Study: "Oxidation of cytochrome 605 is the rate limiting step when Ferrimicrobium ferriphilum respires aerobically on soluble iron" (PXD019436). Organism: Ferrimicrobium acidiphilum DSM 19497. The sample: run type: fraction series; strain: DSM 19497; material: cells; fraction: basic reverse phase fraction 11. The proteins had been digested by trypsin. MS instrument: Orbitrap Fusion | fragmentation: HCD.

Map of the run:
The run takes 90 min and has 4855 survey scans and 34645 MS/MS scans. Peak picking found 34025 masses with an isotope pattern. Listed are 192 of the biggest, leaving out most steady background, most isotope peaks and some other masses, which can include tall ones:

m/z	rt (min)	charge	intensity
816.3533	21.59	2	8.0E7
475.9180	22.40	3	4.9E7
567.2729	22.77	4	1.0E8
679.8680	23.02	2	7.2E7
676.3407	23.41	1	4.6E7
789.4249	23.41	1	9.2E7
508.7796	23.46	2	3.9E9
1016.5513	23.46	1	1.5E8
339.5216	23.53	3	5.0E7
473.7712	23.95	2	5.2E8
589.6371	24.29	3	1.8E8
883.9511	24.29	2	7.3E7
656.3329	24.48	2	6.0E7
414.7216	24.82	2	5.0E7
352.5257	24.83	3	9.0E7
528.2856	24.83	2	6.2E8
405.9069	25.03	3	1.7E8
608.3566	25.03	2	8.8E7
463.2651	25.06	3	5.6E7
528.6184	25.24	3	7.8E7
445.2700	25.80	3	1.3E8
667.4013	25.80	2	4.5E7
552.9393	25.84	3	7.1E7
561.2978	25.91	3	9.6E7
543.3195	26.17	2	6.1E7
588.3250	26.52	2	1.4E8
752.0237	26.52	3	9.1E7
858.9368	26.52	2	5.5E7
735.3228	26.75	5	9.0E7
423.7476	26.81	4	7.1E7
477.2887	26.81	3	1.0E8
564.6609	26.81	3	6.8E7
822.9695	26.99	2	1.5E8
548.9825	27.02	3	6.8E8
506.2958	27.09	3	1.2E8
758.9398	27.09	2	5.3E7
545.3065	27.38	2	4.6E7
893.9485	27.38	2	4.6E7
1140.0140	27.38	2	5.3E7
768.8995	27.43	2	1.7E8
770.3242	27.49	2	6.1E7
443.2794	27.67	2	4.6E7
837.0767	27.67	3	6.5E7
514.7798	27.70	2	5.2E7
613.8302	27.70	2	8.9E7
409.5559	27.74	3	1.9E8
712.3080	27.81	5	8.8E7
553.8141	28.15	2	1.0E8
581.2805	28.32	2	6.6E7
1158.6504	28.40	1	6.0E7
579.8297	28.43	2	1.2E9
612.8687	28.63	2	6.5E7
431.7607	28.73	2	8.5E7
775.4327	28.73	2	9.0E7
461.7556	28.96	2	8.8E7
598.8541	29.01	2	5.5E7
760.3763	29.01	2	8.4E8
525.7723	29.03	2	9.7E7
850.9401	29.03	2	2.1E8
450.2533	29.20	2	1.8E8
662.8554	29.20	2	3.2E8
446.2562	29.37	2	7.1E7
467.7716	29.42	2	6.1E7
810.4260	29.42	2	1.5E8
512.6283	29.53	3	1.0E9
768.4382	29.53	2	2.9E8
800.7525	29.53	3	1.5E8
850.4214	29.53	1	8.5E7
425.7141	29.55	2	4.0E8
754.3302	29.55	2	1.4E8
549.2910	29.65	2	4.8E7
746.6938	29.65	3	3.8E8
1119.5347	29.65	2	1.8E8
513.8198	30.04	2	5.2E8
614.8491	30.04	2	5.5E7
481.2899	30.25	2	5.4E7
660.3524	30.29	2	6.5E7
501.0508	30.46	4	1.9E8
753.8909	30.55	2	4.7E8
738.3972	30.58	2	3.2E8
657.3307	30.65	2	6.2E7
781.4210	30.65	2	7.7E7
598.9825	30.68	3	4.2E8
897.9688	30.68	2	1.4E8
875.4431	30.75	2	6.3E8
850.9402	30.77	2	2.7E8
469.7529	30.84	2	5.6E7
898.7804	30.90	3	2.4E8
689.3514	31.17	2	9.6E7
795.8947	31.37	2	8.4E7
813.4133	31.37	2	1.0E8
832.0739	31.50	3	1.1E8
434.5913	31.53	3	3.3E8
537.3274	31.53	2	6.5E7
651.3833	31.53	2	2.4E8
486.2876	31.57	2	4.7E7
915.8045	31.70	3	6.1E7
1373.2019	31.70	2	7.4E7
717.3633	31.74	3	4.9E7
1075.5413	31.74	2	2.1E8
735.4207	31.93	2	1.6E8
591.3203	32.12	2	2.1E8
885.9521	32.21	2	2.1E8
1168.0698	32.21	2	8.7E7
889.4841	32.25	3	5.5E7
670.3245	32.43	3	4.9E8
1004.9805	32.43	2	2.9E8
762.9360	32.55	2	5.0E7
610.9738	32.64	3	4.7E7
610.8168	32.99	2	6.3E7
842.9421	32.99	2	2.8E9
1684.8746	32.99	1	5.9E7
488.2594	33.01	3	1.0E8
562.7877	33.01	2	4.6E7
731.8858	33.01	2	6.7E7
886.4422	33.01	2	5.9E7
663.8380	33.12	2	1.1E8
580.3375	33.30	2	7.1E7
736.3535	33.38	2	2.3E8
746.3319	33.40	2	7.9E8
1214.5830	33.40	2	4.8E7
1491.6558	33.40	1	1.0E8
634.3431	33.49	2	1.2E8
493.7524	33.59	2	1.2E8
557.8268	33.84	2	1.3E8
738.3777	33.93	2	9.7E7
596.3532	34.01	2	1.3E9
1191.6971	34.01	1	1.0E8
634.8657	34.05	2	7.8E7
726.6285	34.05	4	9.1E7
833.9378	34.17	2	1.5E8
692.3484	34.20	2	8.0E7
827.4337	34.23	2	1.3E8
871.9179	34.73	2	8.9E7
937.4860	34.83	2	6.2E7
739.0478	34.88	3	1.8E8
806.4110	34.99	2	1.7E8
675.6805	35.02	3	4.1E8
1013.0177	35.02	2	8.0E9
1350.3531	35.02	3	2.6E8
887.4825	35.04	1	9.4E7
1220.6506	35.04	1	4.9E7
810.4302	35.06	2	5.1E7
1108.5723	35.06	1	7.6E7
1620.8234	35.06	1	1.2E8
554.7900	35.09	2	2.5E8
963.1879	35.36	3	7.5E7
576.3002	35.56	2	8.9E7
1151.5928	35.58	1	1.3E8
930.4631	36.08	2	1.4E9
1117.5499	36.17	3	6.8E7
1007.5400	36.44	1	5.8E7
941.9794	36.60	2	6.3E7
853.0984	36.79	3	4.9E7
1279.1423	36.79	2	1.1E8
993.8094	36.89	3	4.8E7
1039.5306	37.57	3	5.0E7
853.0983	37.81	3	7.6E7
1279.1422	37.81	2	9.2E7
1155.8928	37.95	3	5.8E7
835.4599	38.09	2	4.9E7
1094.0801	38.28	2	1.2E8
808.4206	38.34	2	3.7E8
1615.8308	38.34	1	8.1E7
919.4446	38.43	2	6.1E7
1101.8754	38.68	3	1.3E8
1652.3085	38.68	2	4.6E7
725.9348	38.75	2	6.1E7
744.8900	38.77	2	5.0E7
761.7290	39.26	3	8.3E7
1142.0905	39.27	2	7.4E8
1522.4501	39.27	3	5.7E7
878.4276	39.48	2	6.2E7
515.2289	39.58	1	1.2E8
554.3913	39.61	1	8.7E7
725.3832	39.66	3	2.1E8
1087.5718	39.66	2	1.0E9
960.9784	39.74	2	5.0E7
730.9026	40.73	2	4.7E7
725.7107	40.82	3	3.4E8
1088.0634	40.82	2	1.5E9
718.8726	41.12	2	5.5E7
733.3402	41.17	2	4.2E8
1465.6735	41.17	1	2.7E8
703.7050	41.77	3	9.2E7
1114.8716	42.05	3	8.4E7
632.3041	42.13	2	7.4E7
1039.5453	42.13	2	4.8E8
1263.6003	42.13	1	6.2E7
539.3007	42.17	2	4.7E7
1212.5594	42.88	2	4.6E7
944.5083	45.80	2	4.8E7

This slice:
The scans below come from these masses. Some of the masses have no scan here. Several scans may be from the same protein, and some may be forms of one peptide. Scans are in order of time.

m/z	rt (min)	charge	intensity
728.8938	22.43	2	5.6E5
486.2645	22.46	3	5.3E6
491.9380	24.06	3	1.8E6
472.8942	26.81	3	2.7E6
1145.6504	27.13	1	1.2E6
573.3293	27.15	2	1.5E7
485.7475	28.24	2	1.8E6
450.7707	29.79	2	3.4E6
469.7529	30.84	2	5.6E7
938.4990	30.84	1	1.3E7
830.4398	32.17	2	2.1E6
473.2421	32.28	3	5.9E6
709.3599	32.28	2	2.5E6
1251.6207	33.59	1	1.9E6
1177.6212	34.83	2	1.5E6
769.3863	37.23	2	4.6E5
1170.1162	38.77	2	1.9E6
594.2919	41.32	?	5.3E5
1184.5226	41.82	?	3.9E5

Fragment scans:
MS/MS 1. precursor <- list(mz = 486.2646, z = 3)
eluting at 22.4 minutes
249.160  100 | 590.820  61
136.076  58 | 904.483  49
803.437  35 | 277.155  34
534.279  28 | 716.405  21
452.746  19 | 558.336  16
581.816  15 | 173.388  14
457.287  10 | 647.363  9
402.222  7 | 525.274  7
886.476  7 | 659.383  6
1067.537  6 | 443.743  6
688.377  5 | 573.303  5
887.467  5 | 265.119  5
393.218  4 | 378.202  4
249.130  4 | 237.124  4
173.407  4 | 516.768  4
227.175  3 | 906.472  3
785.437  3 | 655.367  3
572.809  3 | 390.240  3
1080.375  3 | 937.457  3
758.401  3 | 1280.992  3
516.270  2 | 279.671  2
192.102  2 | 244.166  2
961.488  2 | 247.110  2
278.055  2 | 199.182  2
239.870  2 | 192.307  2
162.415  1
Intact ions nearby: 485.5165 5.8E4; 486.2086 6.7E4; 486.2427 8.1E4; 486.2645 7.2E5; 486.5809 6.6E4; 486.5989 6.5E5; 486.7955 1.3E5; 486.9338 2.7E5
Call: YILYTSGTTGRPK
Estimated probability: 99%
Assigned peaks: 249.160 (a2), 590.820 (y11 2+), 136.076 (immonium Y), 904.483 (y9), 803.437 (y8), 277.155 (b2), 534.279 (y10 2+), 716.405 (y7), 452.746 (y9 2+), 558.336 (y5), 581.816 (y11-H2O 2+), 457.287 (y4), 647.363 (y12 2+), 402.222 (y8 2+), 525.274 (y10-H2O 2+), 886.476 (y9-H2O), 659.383 (y6), 443.743 (y9-H2O 2+), 887.467 (y9-NH3), 265.119 (internal-YT), 393.218 (y8-H2O 2+), 378.202 (internal-LYT), 237.124 (internal-YT-CO), 227.175 (internal-IL), 390.240 (b3), 279.671 (y5 2+), 244.166 (y2), 247.110 (internal-YT-H2O), 199.182 (internal-IL-CO)

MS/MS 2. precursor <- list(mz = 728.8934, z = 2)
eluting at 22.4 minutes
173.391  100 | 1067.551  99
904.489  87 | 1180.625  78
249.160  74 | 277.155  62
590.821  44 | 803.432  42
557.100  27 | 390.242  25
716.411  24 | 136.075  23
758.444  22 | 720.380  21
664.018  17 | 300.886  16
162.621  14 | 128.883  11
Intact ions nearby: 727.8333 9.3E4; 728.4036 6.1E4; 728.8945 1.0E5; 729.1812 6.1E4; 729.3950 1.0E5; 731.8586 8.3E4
Same neutral mass as scan 1, at another charge and at about the same time. The peaks in common include scan 1's b2, b3, y7, y8, y9 and y11 2+.
Call: YILYTSGTTGRPK
Estimated probability: 90%
Assigned peaks: 1067.551 (y10), 904.489 (y9), 1180.625 (y11), 249.160 (a2), 277.155 (b2), 590.821 (y11 2+), 803.432 (y8), 390.242 (b3), 716.411 (y7), 136.075 (immonium Y), 720.380 (p-NH3 2+)

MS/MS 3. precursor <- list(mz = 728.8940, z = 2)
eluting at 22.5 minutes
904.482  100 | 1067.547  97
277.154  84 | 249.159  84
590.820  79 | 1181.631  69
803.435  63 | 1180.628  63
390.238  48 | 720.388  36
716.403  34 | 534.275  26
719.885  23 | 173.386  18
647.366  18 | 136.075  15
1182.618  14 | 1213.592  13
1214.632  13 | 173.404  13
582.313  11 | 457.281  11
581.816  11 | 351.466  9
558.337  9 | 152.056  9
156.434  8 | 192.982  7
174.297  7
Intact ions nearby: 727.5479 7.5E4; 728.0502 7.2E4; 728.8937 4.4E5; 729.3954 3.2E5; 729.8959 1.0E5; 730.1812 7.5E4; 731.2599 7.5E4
Same precursor as scan 2 and at about the same time. Shared peaks include scan 2's b2, b3, y7, y8, y9, y10, y11 and y11 2+.
Call: YILYTSGTTGRPK
Estimated probability: 99%
Assigned peaks: 904.482 (y9), 1067.547 (y10), 277.154 (b2), 249.159 (a2), 590.820 (y11 2+), 1181.631 (y11 M+1), 803.435 (y8), 1180.628 (y11), 390.238 (b3), 720.388 (p-H2O 2+ M+1), 716.403 (y7), 534.275 (y10 2+), 719.885 (p-H2O 2+), 647.366 (y12 2+), 136.075 (immonium Y), 582.313 (y11-H2O 2+ M+1), 581.816 (y11-H2O 2+), 558.337 (y5)

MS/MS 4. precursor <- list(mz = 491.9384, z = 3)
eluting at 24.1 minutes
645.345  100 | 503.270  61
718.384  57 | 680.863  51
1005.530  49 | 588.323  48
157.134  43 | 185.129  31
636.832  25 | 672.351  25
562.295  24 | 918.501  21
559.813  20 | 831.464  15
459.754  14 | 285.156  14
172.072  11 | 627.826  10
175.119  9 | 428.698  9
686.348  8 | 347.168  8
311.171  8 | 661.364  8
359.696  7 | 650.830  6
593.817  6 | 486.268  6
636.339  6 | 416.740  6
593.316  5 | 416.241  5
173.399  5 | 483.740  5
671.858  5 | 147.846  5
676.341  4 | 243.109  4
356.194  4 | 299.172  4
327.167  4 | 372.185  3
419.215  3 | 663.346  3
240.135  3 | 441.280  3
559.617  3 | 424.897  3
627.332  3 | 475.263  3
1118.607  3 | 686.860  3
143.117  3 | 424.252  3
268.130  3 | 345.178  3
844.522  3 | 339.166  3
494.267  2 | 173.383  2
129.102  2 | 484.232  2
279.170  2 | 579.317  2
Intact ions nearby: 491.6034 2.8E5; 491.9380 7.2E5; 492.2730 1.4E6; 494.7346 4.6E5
Call: LANGLSSLGVSKGDR
Estimated probability: 99%
Assigned peaks: 645.345 (y13 2+), 503.270 (y10 2+), 718.384 (y7), 680.863 (y14 2+), 1005.530 (y10), 588.323 (y12 2+), 157.134 (a2), 185.129 (b2), 636.832 (y13-NH3 2+), 672.351 (y14-NH3 2+), 562.295 (y5), 918.501 (y9), 559.813 (y11 2+), 831.464 (y8), 459.754 (y9 2+), 285.156 (internal-NGL), 172.072 (internal-NG), 175.119 (y1), 347.168 (y3), 661.364 (y6), 359.696 (y7 2+), 486.268 (p-NH3 3+), 636.339 (y13-H2O 2+), 416.740 (y8 2+ M+1), 416.241 (y8 2+), 671.858 (y14-H2O 2+), 243.109 (internal-ANG), 356.194 (b4), 299.172 (b3), 372.185 (internal-NGLS), 475.263 (y4), 1118.607 (y11), 345.178 (internal-GLSS), 339.166 (b4-NH3), 494.267 (y10-H2O 2+), 579.317 (y12-H2O 2+)

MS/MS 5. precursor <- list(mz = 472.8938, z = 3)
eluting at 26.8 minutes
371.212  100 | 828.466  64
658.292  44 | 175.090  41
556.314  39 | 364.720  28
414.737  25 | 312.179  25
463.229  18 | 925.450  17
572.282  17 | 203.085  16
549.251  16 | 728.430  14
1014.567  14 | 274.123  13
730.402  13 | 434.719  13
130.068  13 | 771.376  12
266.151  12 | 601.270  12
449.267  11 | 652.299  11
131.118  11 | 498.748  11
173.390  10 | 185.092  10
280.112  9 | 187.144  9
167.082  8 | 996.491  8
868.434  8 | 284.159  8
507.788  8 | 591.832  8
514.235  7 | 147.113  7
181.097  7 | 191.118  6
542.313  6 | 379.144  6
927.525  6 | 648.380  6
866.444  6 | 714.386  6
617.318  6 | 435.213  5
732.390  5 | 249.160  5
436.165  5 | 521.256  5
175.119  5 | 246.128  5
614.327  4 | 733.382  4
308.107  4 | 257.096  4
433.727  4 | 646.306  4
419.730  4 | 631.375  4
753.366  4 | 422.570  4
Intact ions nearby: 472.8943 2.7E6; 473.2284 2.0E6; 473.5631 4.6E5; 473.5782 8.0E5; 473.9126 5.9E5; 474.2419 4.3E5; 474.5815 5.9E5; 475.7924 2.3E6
Call: IC[+57.0215]FAGPLGSSDHR
Estimated probability: 99%
Assigned peaks: 658.292 (y6), 312.179 (y2), 463.229 (y9 2+), 925.450 (y9), 572.282 (y11 2+), 549.251 (b5), 274.123 (b2), 434.719 (y8 2+), 771.376 (y7), 601.270 (y5), 652.299 (y12 2+), 498.748 (y10 2+), 996.491 (y10), 868.434 (y8), 514.235 (y4), 379.144 (internal-C[+57.0215]FA), 436.165 (internal-C[+57.0215]FAG), 521.256 (a5), 175.119 (y1), 246.128 (a2), 646.306 (b6), 753.366 (y7-H2O)

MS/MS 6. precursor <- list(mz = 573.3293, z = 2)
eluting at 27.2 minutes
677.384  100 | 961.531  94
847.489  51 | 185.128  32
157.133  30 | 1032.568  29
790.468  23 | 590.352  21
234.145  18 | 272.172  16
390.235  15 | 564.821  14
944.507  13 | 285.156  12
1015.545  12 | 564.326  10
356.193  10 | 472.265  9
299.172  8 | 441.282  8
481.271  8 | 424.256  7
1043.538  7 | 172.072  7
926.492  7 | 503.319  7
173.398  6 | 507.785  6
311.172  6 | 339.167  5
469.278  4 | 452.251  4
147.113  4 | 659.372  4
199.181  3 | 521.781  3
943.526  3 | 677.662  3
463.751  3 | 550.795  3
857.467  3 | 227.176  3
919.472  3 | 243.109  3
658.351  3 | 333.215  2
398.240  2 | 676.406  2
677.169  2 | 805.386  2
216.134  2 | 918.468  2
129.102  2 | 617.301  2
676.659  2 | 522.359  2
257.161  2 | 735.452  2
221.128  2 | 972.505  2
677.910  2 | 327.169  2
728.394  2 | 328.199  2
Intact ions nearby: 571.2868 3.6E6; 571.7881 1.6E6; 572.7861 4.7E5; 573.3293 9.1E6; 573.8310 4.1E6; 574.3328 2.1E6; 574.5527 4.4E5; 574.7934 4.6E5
Compared with scan 4, this peptide measures about 328.15 Da lighter. Recurring here: scan 4's b2, b3 and b4. Moved by the same mass: that scan's y4 to 147.113 (y1 here), y5 to 234.145 (y2 here), y6 to 333.215 (y3 here), y7 to 390.235 (y4 here), y8 to 503.319 (y5 here).
Call: LANGLSSLGVSK
Estimated probability: 99%
Assigned peaks: 677.384 (y7), 961.531 (y10), 847.489 (y9), 185.128 (b2), 157.133 (a2), 1032.568 (y11), 790.468 (y8), 590.352 (y6), 234.145 (y2), 390.235 (y4), 564.821 (p-NH3 2+), 944.507 (y10-NH3), 285.156 (internal-NGL), 1015.545 (y11-NH3), 564.326 (p-H2O 2+), 356.193 (b4), 472.265 (y10-H2O 2+), 299.172 (b3), 441.282 (a5), 481.271 (y10 2+), 172.072 (internal-NG), 503.319 (y5), 507.785 (y11-H2O 2+), 339.167 (b4-NH3), 469.278 (b5), 452.251 (b5-NH3), 147.113 (y1), 659.372 (y7-H2O), 943.526 (y10-H2O), 243.109 (internal-ANG), 333.215 (y3), 216.134 (y2-H2O), 129.102 (y1-H2O), 328.199 (a4)

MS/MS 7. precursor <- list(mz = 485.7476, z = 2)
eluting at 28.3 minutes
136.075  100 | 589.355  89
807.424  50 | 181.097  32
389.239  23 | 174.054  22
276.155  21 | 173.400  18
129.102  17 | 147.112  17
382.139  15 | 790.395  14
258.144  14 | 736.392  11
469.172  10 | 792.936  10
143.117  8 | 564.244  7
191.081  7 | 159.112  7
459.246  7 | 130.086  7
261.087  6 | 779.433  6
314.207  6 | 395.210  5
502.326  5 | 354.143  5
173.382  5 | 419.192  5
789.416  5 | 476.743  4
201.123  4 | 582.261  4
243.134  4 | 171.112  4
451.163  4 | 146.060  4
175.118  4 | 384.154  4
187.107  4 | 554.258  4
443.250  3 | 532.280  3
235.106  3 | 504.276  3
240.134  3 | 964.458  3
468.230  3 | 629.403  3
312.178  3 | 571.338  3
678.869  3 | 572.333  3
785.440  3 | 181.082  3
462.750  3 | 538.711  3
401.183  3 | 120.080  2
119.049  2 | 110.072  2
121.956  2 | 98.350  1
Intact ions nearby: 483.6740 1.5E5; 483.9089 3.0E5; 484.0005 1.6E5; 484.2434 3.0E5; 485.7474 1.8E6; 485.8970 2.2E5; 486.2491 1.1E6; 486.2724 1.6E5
Call: YW[+31.9898]SIIEK
Estimated probability: 90%
Assigned peaks: 136.075 (immonium Y), 589.355 (y5), 807.424 (y6), 389.239 (y3), 276.155 (y2), 129.102 (y1-H2O), 147.112 (y1), 382.139 (b2), 790.395 (y6-NH3), 258.144 (y2-H2O), 469.172 (b3), 564.244 (b4-H2O), 130.086 (y1-NH3), 314.207 (internal-SII), 395.210 (y6-H2O 2+), 502.326 (y4), 354.143 (a2), 419.192 (internal-W[+31.9898]SI), 789.416 (y6-H2O), 476.743 (p-H2O 2+), 201.123 (internal-SI), 582.261 (b4), 243.134 (internal-IE), 451.163 (b3-H2O), 554.258 (a4), 443.250 (internal-SIIE), 532.280 (internal-W[+31.9898]SII), 572.333 (y5-NH3), 401.183 (internal-W[+31.9898]SI-H2O)

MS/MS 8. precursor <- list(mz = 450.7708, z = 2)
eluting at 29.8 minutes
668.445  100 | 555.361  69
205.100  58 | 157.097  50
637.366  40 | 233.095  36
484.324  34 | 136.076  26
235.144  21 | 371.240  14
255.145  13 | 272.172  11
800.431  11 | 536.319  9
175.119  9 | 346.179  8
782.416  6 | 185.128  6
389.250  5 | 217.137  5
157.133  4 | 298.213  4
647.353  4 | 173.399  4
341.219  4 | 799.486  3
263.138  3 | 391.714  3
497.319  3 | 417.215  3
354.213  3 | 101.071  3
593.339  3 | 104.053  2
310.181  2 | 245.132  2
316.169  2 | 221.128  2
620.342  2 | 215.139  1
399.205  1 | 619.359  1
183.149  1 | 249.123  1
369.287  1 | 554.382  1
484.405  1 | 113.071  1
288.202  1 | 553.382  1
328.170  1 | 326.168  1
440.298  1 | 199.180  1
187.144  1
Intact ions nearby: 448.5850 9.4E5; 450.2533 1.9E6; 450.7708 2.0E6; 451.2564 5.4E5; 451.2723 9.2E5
Call: TMLAIVPR
Estimated probability: 99%
Assigned peaks: 668.445 (y6), 555.361 (y5), 205.100 (a2), 233.095 (b2), 484.324 (y4), 371.240 (y3), 255.145 (y2-NH3), 272.172 (y2), 175.119 (y1), 346.179 (b3), 185.128 (internal-LA), 217.137 (internal-ML-CO), 157.133 (internal-LA-CO), 298.213 (internal-LAI), 799.486 (y7), 417.215 (b4), 354.213 (y3-NH3), 104.053 (immonium M), 245.132 (internal-ML), 316.169 (internal-MLA), 399.205 (b4-H2O), 328.170 (b3-H2O)
Likely interfering peptide: VYTFTIR/2 at m/z 450.25, with 263.138 (b2), 288.202 (y2), 389.250 (y3), 536.319 (y4), 637.366 (y5), 800.431 (y6)

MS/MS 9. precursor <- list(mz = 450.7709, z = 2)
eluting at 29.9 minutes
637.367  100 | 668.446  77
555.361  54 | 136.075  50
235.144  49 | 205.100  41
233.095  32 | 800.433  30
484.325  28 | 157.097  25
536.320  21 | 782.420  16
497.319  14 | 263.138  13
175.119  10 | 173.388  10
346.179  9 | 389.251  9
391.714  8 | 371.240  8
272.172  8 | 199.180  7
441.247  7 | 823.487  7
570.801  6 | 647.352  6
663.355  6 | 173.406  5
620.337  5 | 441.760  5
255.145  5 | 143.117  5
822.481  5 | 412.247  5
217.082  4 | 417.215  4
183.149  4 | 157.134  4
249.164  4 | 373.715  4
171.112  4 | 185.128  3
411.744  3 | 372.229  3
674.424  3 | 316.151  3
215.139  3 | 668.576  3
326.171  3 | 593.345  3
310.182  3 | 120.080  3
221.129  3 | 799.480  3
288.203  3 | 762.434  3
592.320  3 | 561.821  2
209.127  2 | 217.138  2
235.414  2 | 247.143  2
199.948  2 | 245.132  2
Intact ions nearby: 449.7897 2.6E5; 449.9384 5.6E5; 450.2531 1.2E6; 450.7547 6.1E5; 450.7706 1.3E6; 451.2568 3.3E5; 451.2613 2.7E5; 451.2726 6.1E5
Same precursor as scan 8 and at about the same time. The peaks in common include that scan's b4, y1, y2, y3, y4, y5, y6 and y7.
Call: TMLAIVPR
Estimated probability: 99%
Assigned peaks: 668.446 (y6), 555.361 (y5), 205.100 (a2), 233.095 (b2), 484.325 (y4), 175.119 (y1), 346.179 (b3), 371.240 (y3), 272.172 (y2), 441.760 (p-H2O 2+), 255.145 (y2-NH3), 417.215 (b4), 799.480 (y7)
Likely interfering peptide: VYTFTIR/2 at m/z 450.25, with 263.138 (b2), 288.203 (y2), 389.251 (y3), 536.320 (y4), 637.367 (y5), 800.433 (y6)

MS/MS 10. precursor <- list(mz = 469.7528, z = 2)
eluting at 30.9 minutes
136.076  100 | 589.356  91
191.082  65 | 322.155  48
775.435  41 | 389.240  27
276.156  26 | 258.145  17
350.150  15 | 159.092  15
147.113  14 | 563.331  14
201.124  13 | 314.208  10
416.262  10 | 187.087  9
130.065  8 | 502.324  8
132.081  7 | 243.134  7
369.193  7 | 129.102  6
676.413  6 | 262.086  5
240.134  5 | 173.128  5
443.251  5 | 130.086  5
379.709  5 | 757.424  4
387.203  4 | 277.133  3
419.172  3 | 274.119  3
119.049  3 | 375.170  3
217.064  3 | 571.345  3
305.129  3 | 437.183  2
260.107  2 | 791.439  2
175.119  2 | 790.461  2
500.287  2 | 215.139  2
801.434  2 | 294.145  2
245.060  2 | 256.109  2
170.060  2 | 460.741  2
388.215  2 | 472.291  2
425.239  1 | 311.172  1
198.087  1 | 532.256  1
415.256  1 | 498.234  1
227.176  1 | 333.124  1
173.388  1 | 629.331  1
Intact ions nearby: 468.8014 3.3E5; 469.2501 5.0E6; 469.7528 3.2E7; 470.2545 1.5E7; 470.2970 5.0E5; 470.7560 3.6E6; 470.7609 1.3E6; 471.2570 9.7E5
Against scan 7, this peptide measures about 31.99 Da lighter. Shared peaks include scan 7's y1, y2, y3, y4 and y5. Moved by the same mass: scan 7's b2 to 350.150, b3 to 437.183, y6 to 775.435.
Call: YWSIIEK
Estimated probability: 99%
Assigned peaks: 136.076 (immonium Y), 589.356 (y5), 322.155 (a2), 775.435 (y6), 389.240 (y3), 276.156 (y2), 258.145 (y2-H2O), 350.150 (b2), 159.092 (immonium W), 147.113 (y1), 201.124 (internal-SI), 314.208 (internal-SII), 502.324 (y4), 243.134 (internal-IE), 369.193 (internal-WSI-H2O), 129.102 (y1-H2O), 173.128 (internal-SI-CO), 443.251 (internal-SIIE), 130.086 (y1-NH3), 379.709 (y6-NH3 2+), 757.424 (y6-H2O), 387.203 (internal-WSI), 419.172 (b3-H2O), 274.119 (internal-WS), 571.345 (y5-H2O), 437.183 (b3), 500.287 (internal-WSII), 215.139 (internal-IE-CO), 256.109 (internal-WS-H2O), 532.256 (b4-H2O), 227.176 (internal-II)

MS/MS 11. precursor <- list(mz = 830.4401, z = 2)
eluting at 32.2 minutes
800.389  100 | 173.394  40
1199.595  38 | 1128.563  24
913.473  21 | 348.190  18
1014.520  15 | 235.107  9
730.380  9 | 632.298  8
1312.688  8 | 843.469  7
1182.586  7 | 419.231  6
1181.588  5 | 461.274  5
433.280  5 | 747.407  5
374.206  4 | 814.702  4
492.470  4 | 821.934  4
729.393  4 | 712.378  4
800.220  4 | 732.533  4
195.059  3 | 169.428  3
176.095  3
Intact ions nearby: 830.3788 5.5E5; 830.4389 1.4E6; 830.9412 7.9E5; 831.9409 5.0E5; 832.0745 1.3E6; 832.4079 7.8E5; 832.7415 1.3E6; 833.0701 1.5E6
Call: YALIANTLPAPTGSDR
Estimated probability: 99%
Assigned peaks: 800.389 (y8), 1199.595 (y12), 1128.563 (y11), 913.473 (y9), 348.190 (b3), 1014.520 (y10), 235.107 (b2), 730.380 (b7-NH3), 632.298 (y6), 1312.688 (y13), 843.469 (b8-NH3), 1182.586 (y12-NH3), 1181.588 (y12-H2O), 461.274 (b4), 433.280 (a4), 747.407 (b7), 821.934 (p-NH3 2+), 729.393 (b7-H2O)

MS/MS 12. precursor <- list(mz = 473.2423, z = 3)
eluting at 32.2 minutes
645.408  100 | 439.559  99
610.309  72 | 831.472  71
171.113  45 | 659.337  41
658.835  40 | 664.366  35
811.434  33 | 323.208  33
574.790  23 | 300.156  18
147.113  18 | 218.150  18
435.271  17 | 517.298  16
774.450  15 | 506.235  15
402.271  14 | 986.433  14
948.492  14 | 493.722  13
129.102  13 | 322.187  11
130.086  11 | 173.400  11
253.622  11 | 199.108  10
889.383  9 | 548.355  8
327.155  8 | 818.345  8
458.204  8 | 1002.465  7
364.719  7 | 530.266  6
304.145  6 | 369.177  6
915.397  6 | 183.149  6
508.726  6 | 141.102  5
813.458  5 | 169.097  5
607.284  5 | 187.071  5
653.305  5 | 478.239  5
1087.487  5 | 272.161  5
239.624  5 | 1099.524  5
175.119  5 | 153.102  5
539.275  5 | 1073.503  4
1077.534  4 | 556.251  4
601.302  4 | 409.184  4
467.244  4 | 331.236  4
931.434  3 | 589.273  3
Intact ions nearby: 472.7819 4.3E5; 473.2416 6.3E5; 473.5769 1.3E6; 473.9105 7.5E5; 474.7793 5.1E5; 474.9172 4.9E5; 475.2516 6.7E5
Call: TPAAQ[+0.9840]HFFDALAK
Estimated probability: 99%
Assigned peaks: 439.559 (y12 3+), 610.309 (y11 2+), 171.113 (a2), 659.337 (y12 2+ M+1), 658.835 (y12 2+), 664.366 (y6), 811.434 (y7), 574.790 (y10 2+), 300.156 (internal-DAL), 147.113 (y1), 218.150 (y2), 517.298 (y5), 506.235 (internal-PAAQ[+0.9840]H), 402.271 (y4), 948.492 (y8), 129.102 (y1-H2O), 130.086 (y1-NH3), 199.108 (b2), 530.266 (y9-H2O 2+), 304.145 (b6 2+), 369.177 (internal-PAAQ[+0.9840]), 508.726 (b9 2+), 607.284 (b6), 653.305 (internal-PAAQ[+0.9840]HF), 1087.487 (b10), 539.275 (y9 2+), 1077.534 (y9), 601.302 (y11-H2O 2+), 409.184 (internal-AAQ[+0.9840]H), 467.244 (p-H2O 3+), 331.236 (y3), 589.273 (b6-H2O)

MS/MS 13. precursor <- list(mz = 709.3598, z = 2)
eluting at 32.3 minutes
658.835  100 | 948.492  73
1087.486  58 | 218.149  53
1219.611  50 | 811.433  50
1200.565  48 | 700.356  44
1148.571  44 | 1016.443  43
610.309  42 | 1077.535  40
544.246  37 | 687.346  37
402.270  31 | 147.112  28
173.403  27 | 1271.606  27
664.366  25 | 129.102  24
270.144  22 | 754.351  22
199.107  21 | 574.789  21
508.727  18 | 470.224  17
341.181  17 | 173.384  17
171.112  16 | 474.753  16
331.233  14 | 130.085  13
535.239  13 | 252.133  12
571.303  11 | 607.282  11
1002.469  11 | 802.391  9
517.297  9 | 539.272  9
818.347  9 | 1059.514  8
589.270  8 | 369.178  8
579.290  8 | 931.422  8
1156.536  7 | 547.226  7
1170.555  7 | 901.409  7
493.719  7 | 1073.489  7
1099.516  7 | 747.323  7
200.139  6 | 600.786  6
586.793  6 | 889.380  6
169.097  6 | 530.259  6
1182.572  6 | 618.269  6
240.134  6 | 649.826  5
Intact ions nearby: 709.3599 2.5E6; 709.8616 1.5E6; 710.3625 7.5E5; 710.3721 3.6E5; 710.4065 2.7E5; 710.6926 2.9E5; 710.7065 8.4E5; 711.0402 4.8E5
The same neutral mass as scan 12, at another charge and at about the same time. The peaks in common include that scan's y6, y7, y8, y9, y9 2+, y10 2+, y11 2+ and y12 2+.
Call: TPAAQ[+0.9840]HFFDALAK
Estimated probability: 99%
Assigned peaks: 658.835 (y12 2+), 948.492 (y8), 1087.486 (b10), 218.149 (y2), 1219.611 (y11), 811.433 (y7), 1200.565 (b11), 700.356 (p-H2O 2+), 1148.571 (y10), 1016.443 (b9), 610.309 (y11 2+), 1077.535 (y9), 544.246 (b10 2+), 402.270 (y4), 147.112 (y1), 1271.606 (b12), 664.366 (y6), 129.102 (y1-H2O), 270.144 (b3), 754.351 (b7), 199.107 (b2), 574.789 (y10 2+), 508.727 (b9 2+), 470.224 (b5), 341.181 (b4), 171.112 (a2), 474.753 (y8 2+), 331.233 (y3), 130.085 (y1-NH3), 535.239 (b10-H2O 2+), 252.133 (b3-H2O), 607.282 (b6), 517.297 (y5), 539.272 (y9 2+), 589.270 (b6-H2O), 369.178 (internal-PAAQ[+0.9840]), 579.290 (a6), 547.226 (internal-HFFD), 200.139 (y2-H2O), 600.786 (b11 2+), 169.097 (internal-PA), 240.134 (internal-PAA), 649.826 (y12-H2O 2+)

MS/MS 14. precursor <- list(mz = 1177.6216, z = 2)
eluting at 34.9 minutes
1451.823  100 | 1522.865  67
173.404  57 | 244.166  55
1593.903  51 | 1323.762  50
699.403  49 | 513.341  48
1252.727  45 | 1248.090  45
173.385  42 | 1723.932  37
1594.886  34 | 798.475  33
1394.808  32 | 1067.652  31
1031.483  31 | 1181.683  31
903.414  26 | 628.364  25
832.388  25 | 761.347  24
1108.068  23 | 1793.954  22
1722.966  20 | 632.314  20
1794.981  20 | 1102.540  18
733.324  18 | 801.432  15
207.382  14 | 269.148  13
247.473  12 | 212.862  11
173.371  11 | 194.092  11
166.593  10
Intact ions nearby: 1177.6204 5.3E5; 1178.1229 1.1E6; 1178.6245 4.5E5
Call: VVGSM[+15.9949]AAEAAGAAANGLVVAN[+0.9840]GVIPK
Estimated probability: 99%
Assigned peaks: 1451.823 (y16), 1522.865 (y17), 244.166 (y2), 1593.903 (y18), 1323.762 (y14), 699.403 (y7), 513.341 (y5), 1252.727 (y13), 798.475 (y8), 1394.808 (y15), 1067.652 (y11), 1031.483 (b12), 1181.683 (y12), 903.414 (b10), 628.364 (y6), 832.388 (b9), 761.347 (b8), 1793.954 (y20), 1722.966 (y19), 632.314 (b7), 1102.540 (b13)

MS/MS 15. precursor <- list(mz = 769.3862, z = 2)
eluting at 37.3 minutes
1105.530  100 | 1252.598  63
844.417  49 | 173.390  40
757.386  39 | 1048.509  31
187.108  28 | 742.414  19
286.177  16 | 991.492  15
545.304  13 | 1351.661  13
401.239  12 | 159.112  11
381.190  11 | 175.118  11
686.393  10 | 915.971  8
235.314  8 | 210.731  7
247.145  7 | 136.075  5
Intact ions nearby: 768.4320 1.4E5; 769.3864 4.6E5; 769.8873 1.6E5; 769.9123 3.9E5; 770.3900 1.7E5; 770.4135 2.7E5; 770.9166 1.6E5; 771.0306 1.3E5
Call: SVVFGGFSPDALADR
Estimated probability: 99%
Assigned peaks: 1105.530 (y11), 1252.598 (y12), 844.417 (y8), 757.386 (y7), 1048.509 (y10), 187.108 (b2), 286.177 (b3), 991.492 (y9), 545.304 (y5), 1351.661 (y13), 159.112 (a2), 175.118 (y1), 247.145 (internal-VF)

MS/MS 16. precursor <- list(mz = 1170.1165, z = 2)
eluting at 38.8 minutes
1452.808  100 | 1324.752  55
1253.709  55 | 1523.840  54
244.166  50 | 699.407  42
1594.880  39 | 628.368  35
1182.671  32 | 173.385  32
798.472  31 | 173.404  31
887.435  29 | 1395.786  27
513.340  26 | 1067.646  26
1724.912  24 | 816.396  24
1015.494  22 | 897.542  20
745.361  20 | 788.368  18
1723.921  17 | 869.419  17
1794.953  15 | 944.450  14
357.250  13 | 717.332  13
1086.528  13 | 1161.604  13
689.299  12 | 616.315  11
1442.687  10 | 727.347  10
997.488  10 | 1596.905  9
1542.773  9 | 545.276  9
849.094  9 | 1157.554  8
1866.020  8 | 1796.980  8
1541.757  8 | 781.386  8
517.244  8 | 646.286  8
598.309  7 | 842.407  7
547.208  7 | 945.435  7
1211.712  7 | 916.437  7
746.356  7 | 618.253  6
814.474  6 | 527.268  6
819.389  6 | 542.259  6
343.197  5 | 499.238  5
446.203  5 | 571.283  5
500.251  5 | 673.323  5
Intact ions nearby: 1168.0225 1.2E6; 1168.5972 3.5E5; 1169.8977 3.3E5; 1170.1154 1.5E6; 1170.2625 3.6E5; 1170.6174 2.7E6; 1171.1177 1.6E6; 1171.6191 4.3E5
Against scan 14, the neutral mass is about 15.01 Da lighter. The peaks in common include that scan's y2, y5, y6, y7, y8 and y11.
Call: VVGSMAAEAAGAAAN[+0.9840]GLVVAN[+0.9840]GVIPK
Estimated probability: 99%
Assigned peaks: 1452.808 (y16), 1324.752 (y14), 1253.709 (y13), 1523.840 (y17), 244.166 (y2), 699.407 (y7), 1594.880 (y18), 628.368 (y6), 1182.671 (y12), 798.472 (y8), 887.435 (b10), 1395.786 (y15), 513.340 (y5), 1067.646 (y11), 1724.912 (y19 M+1), 816.396 (b9), 1015.494 (b12), 897.542 (y9), 745.361 (b8), 1723.921 (y19), 869.419 (b10-H2O), 1794.953 (y20), 944.450 (b11), 357.250 (y3), 1086.528 (b13), 1161.604 (p-NH3 2+), 616.315 (b7), 1442.687 (b17), 727.347 (b8-H2O), 997.488 (b12-H2O), 1542.773 (b18 M+1), 545.276 (b6), 1157.554 (b14), 1866.020 (y21), 1541.757 (b18), 598.309 (b7-H2O), 527.268 (b6-H2O), 343.197 (b4)

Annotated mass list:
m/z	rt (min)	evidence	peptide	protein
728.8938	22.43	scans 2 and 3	YILYTSGTTGRPK	acsA2
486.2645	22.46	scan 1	YILYTSGTTGRPK	acsA2
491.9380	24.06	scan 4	LANGLSSLGVSKGDR	acsA2
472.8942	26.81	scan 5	IC[+57.0215]FAGPLGSSDHR	pheA2
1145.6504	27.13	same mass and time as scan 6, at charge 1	LANGLSSLGVSK	acsA2
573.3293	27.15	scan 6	LANGLSSLGVSK	acsA2
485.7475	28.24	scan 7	YW[+31.9898]SIIEK	acsA2
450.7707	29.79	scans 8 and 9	TMLAIVPR	pheA2
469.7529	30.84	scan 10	YWSIIEK	acsA2
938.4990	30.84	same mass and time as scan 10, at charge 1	YWSIIEK	acsA2
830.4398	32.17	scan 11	YALIANTLPAPTGSDR	pheA2
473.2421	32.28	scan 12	TPAAQ[+0.9840]HFFDALAK	NMT1/THI5 like protein (A0A0D8FTJ8)
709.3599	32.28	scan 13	TPAAQ[+0.9840]HFFDALAK	NMT1/THI5 like protein (A0A0D8FTJ8)
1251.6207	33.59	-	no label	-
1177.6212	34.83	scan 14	VVGSM[+15.9949]AAEAAGAAANGLVVAN[+0.9840]GVIPK	NMT1/THI5 like protein (A0A0D8FTJ8)
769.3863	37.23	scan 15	SVVFGGFSPDALADR	acsA2
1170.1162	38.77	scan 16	VVGSMAAEAAGAAAN[+0.9840]GLVVAN[+0.9840]GVIPK	NMT1/THI5 like protein (A0A0D8FTJ8)
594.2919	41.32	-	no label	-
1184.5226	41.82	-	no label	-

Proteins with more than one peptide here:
- Scans 1, 2, 3, 4, 6, 7, 10 and 15: 5 peptides of Acetate--CoA ligase (acsA2, A0A0D8FRT3). These scans cover residues 123-137, 163-177, 261-273 and 343-349 of its 659 residues.
- Scans 5, 8, 9 and 11: 3 peptides of Prephenate dehydratase (pheA2, A0A0D8FSG1). These scans cover residues 10-22 and 180-203 of its 304 residues.
- Scans 12, 13, 14 and 16: 2 peptides of NMT1/THI5 like protein (FEAC_16880, A0A0D8FTJ8). These scans cover residues 115-140 and 244-256 of its 341 residues.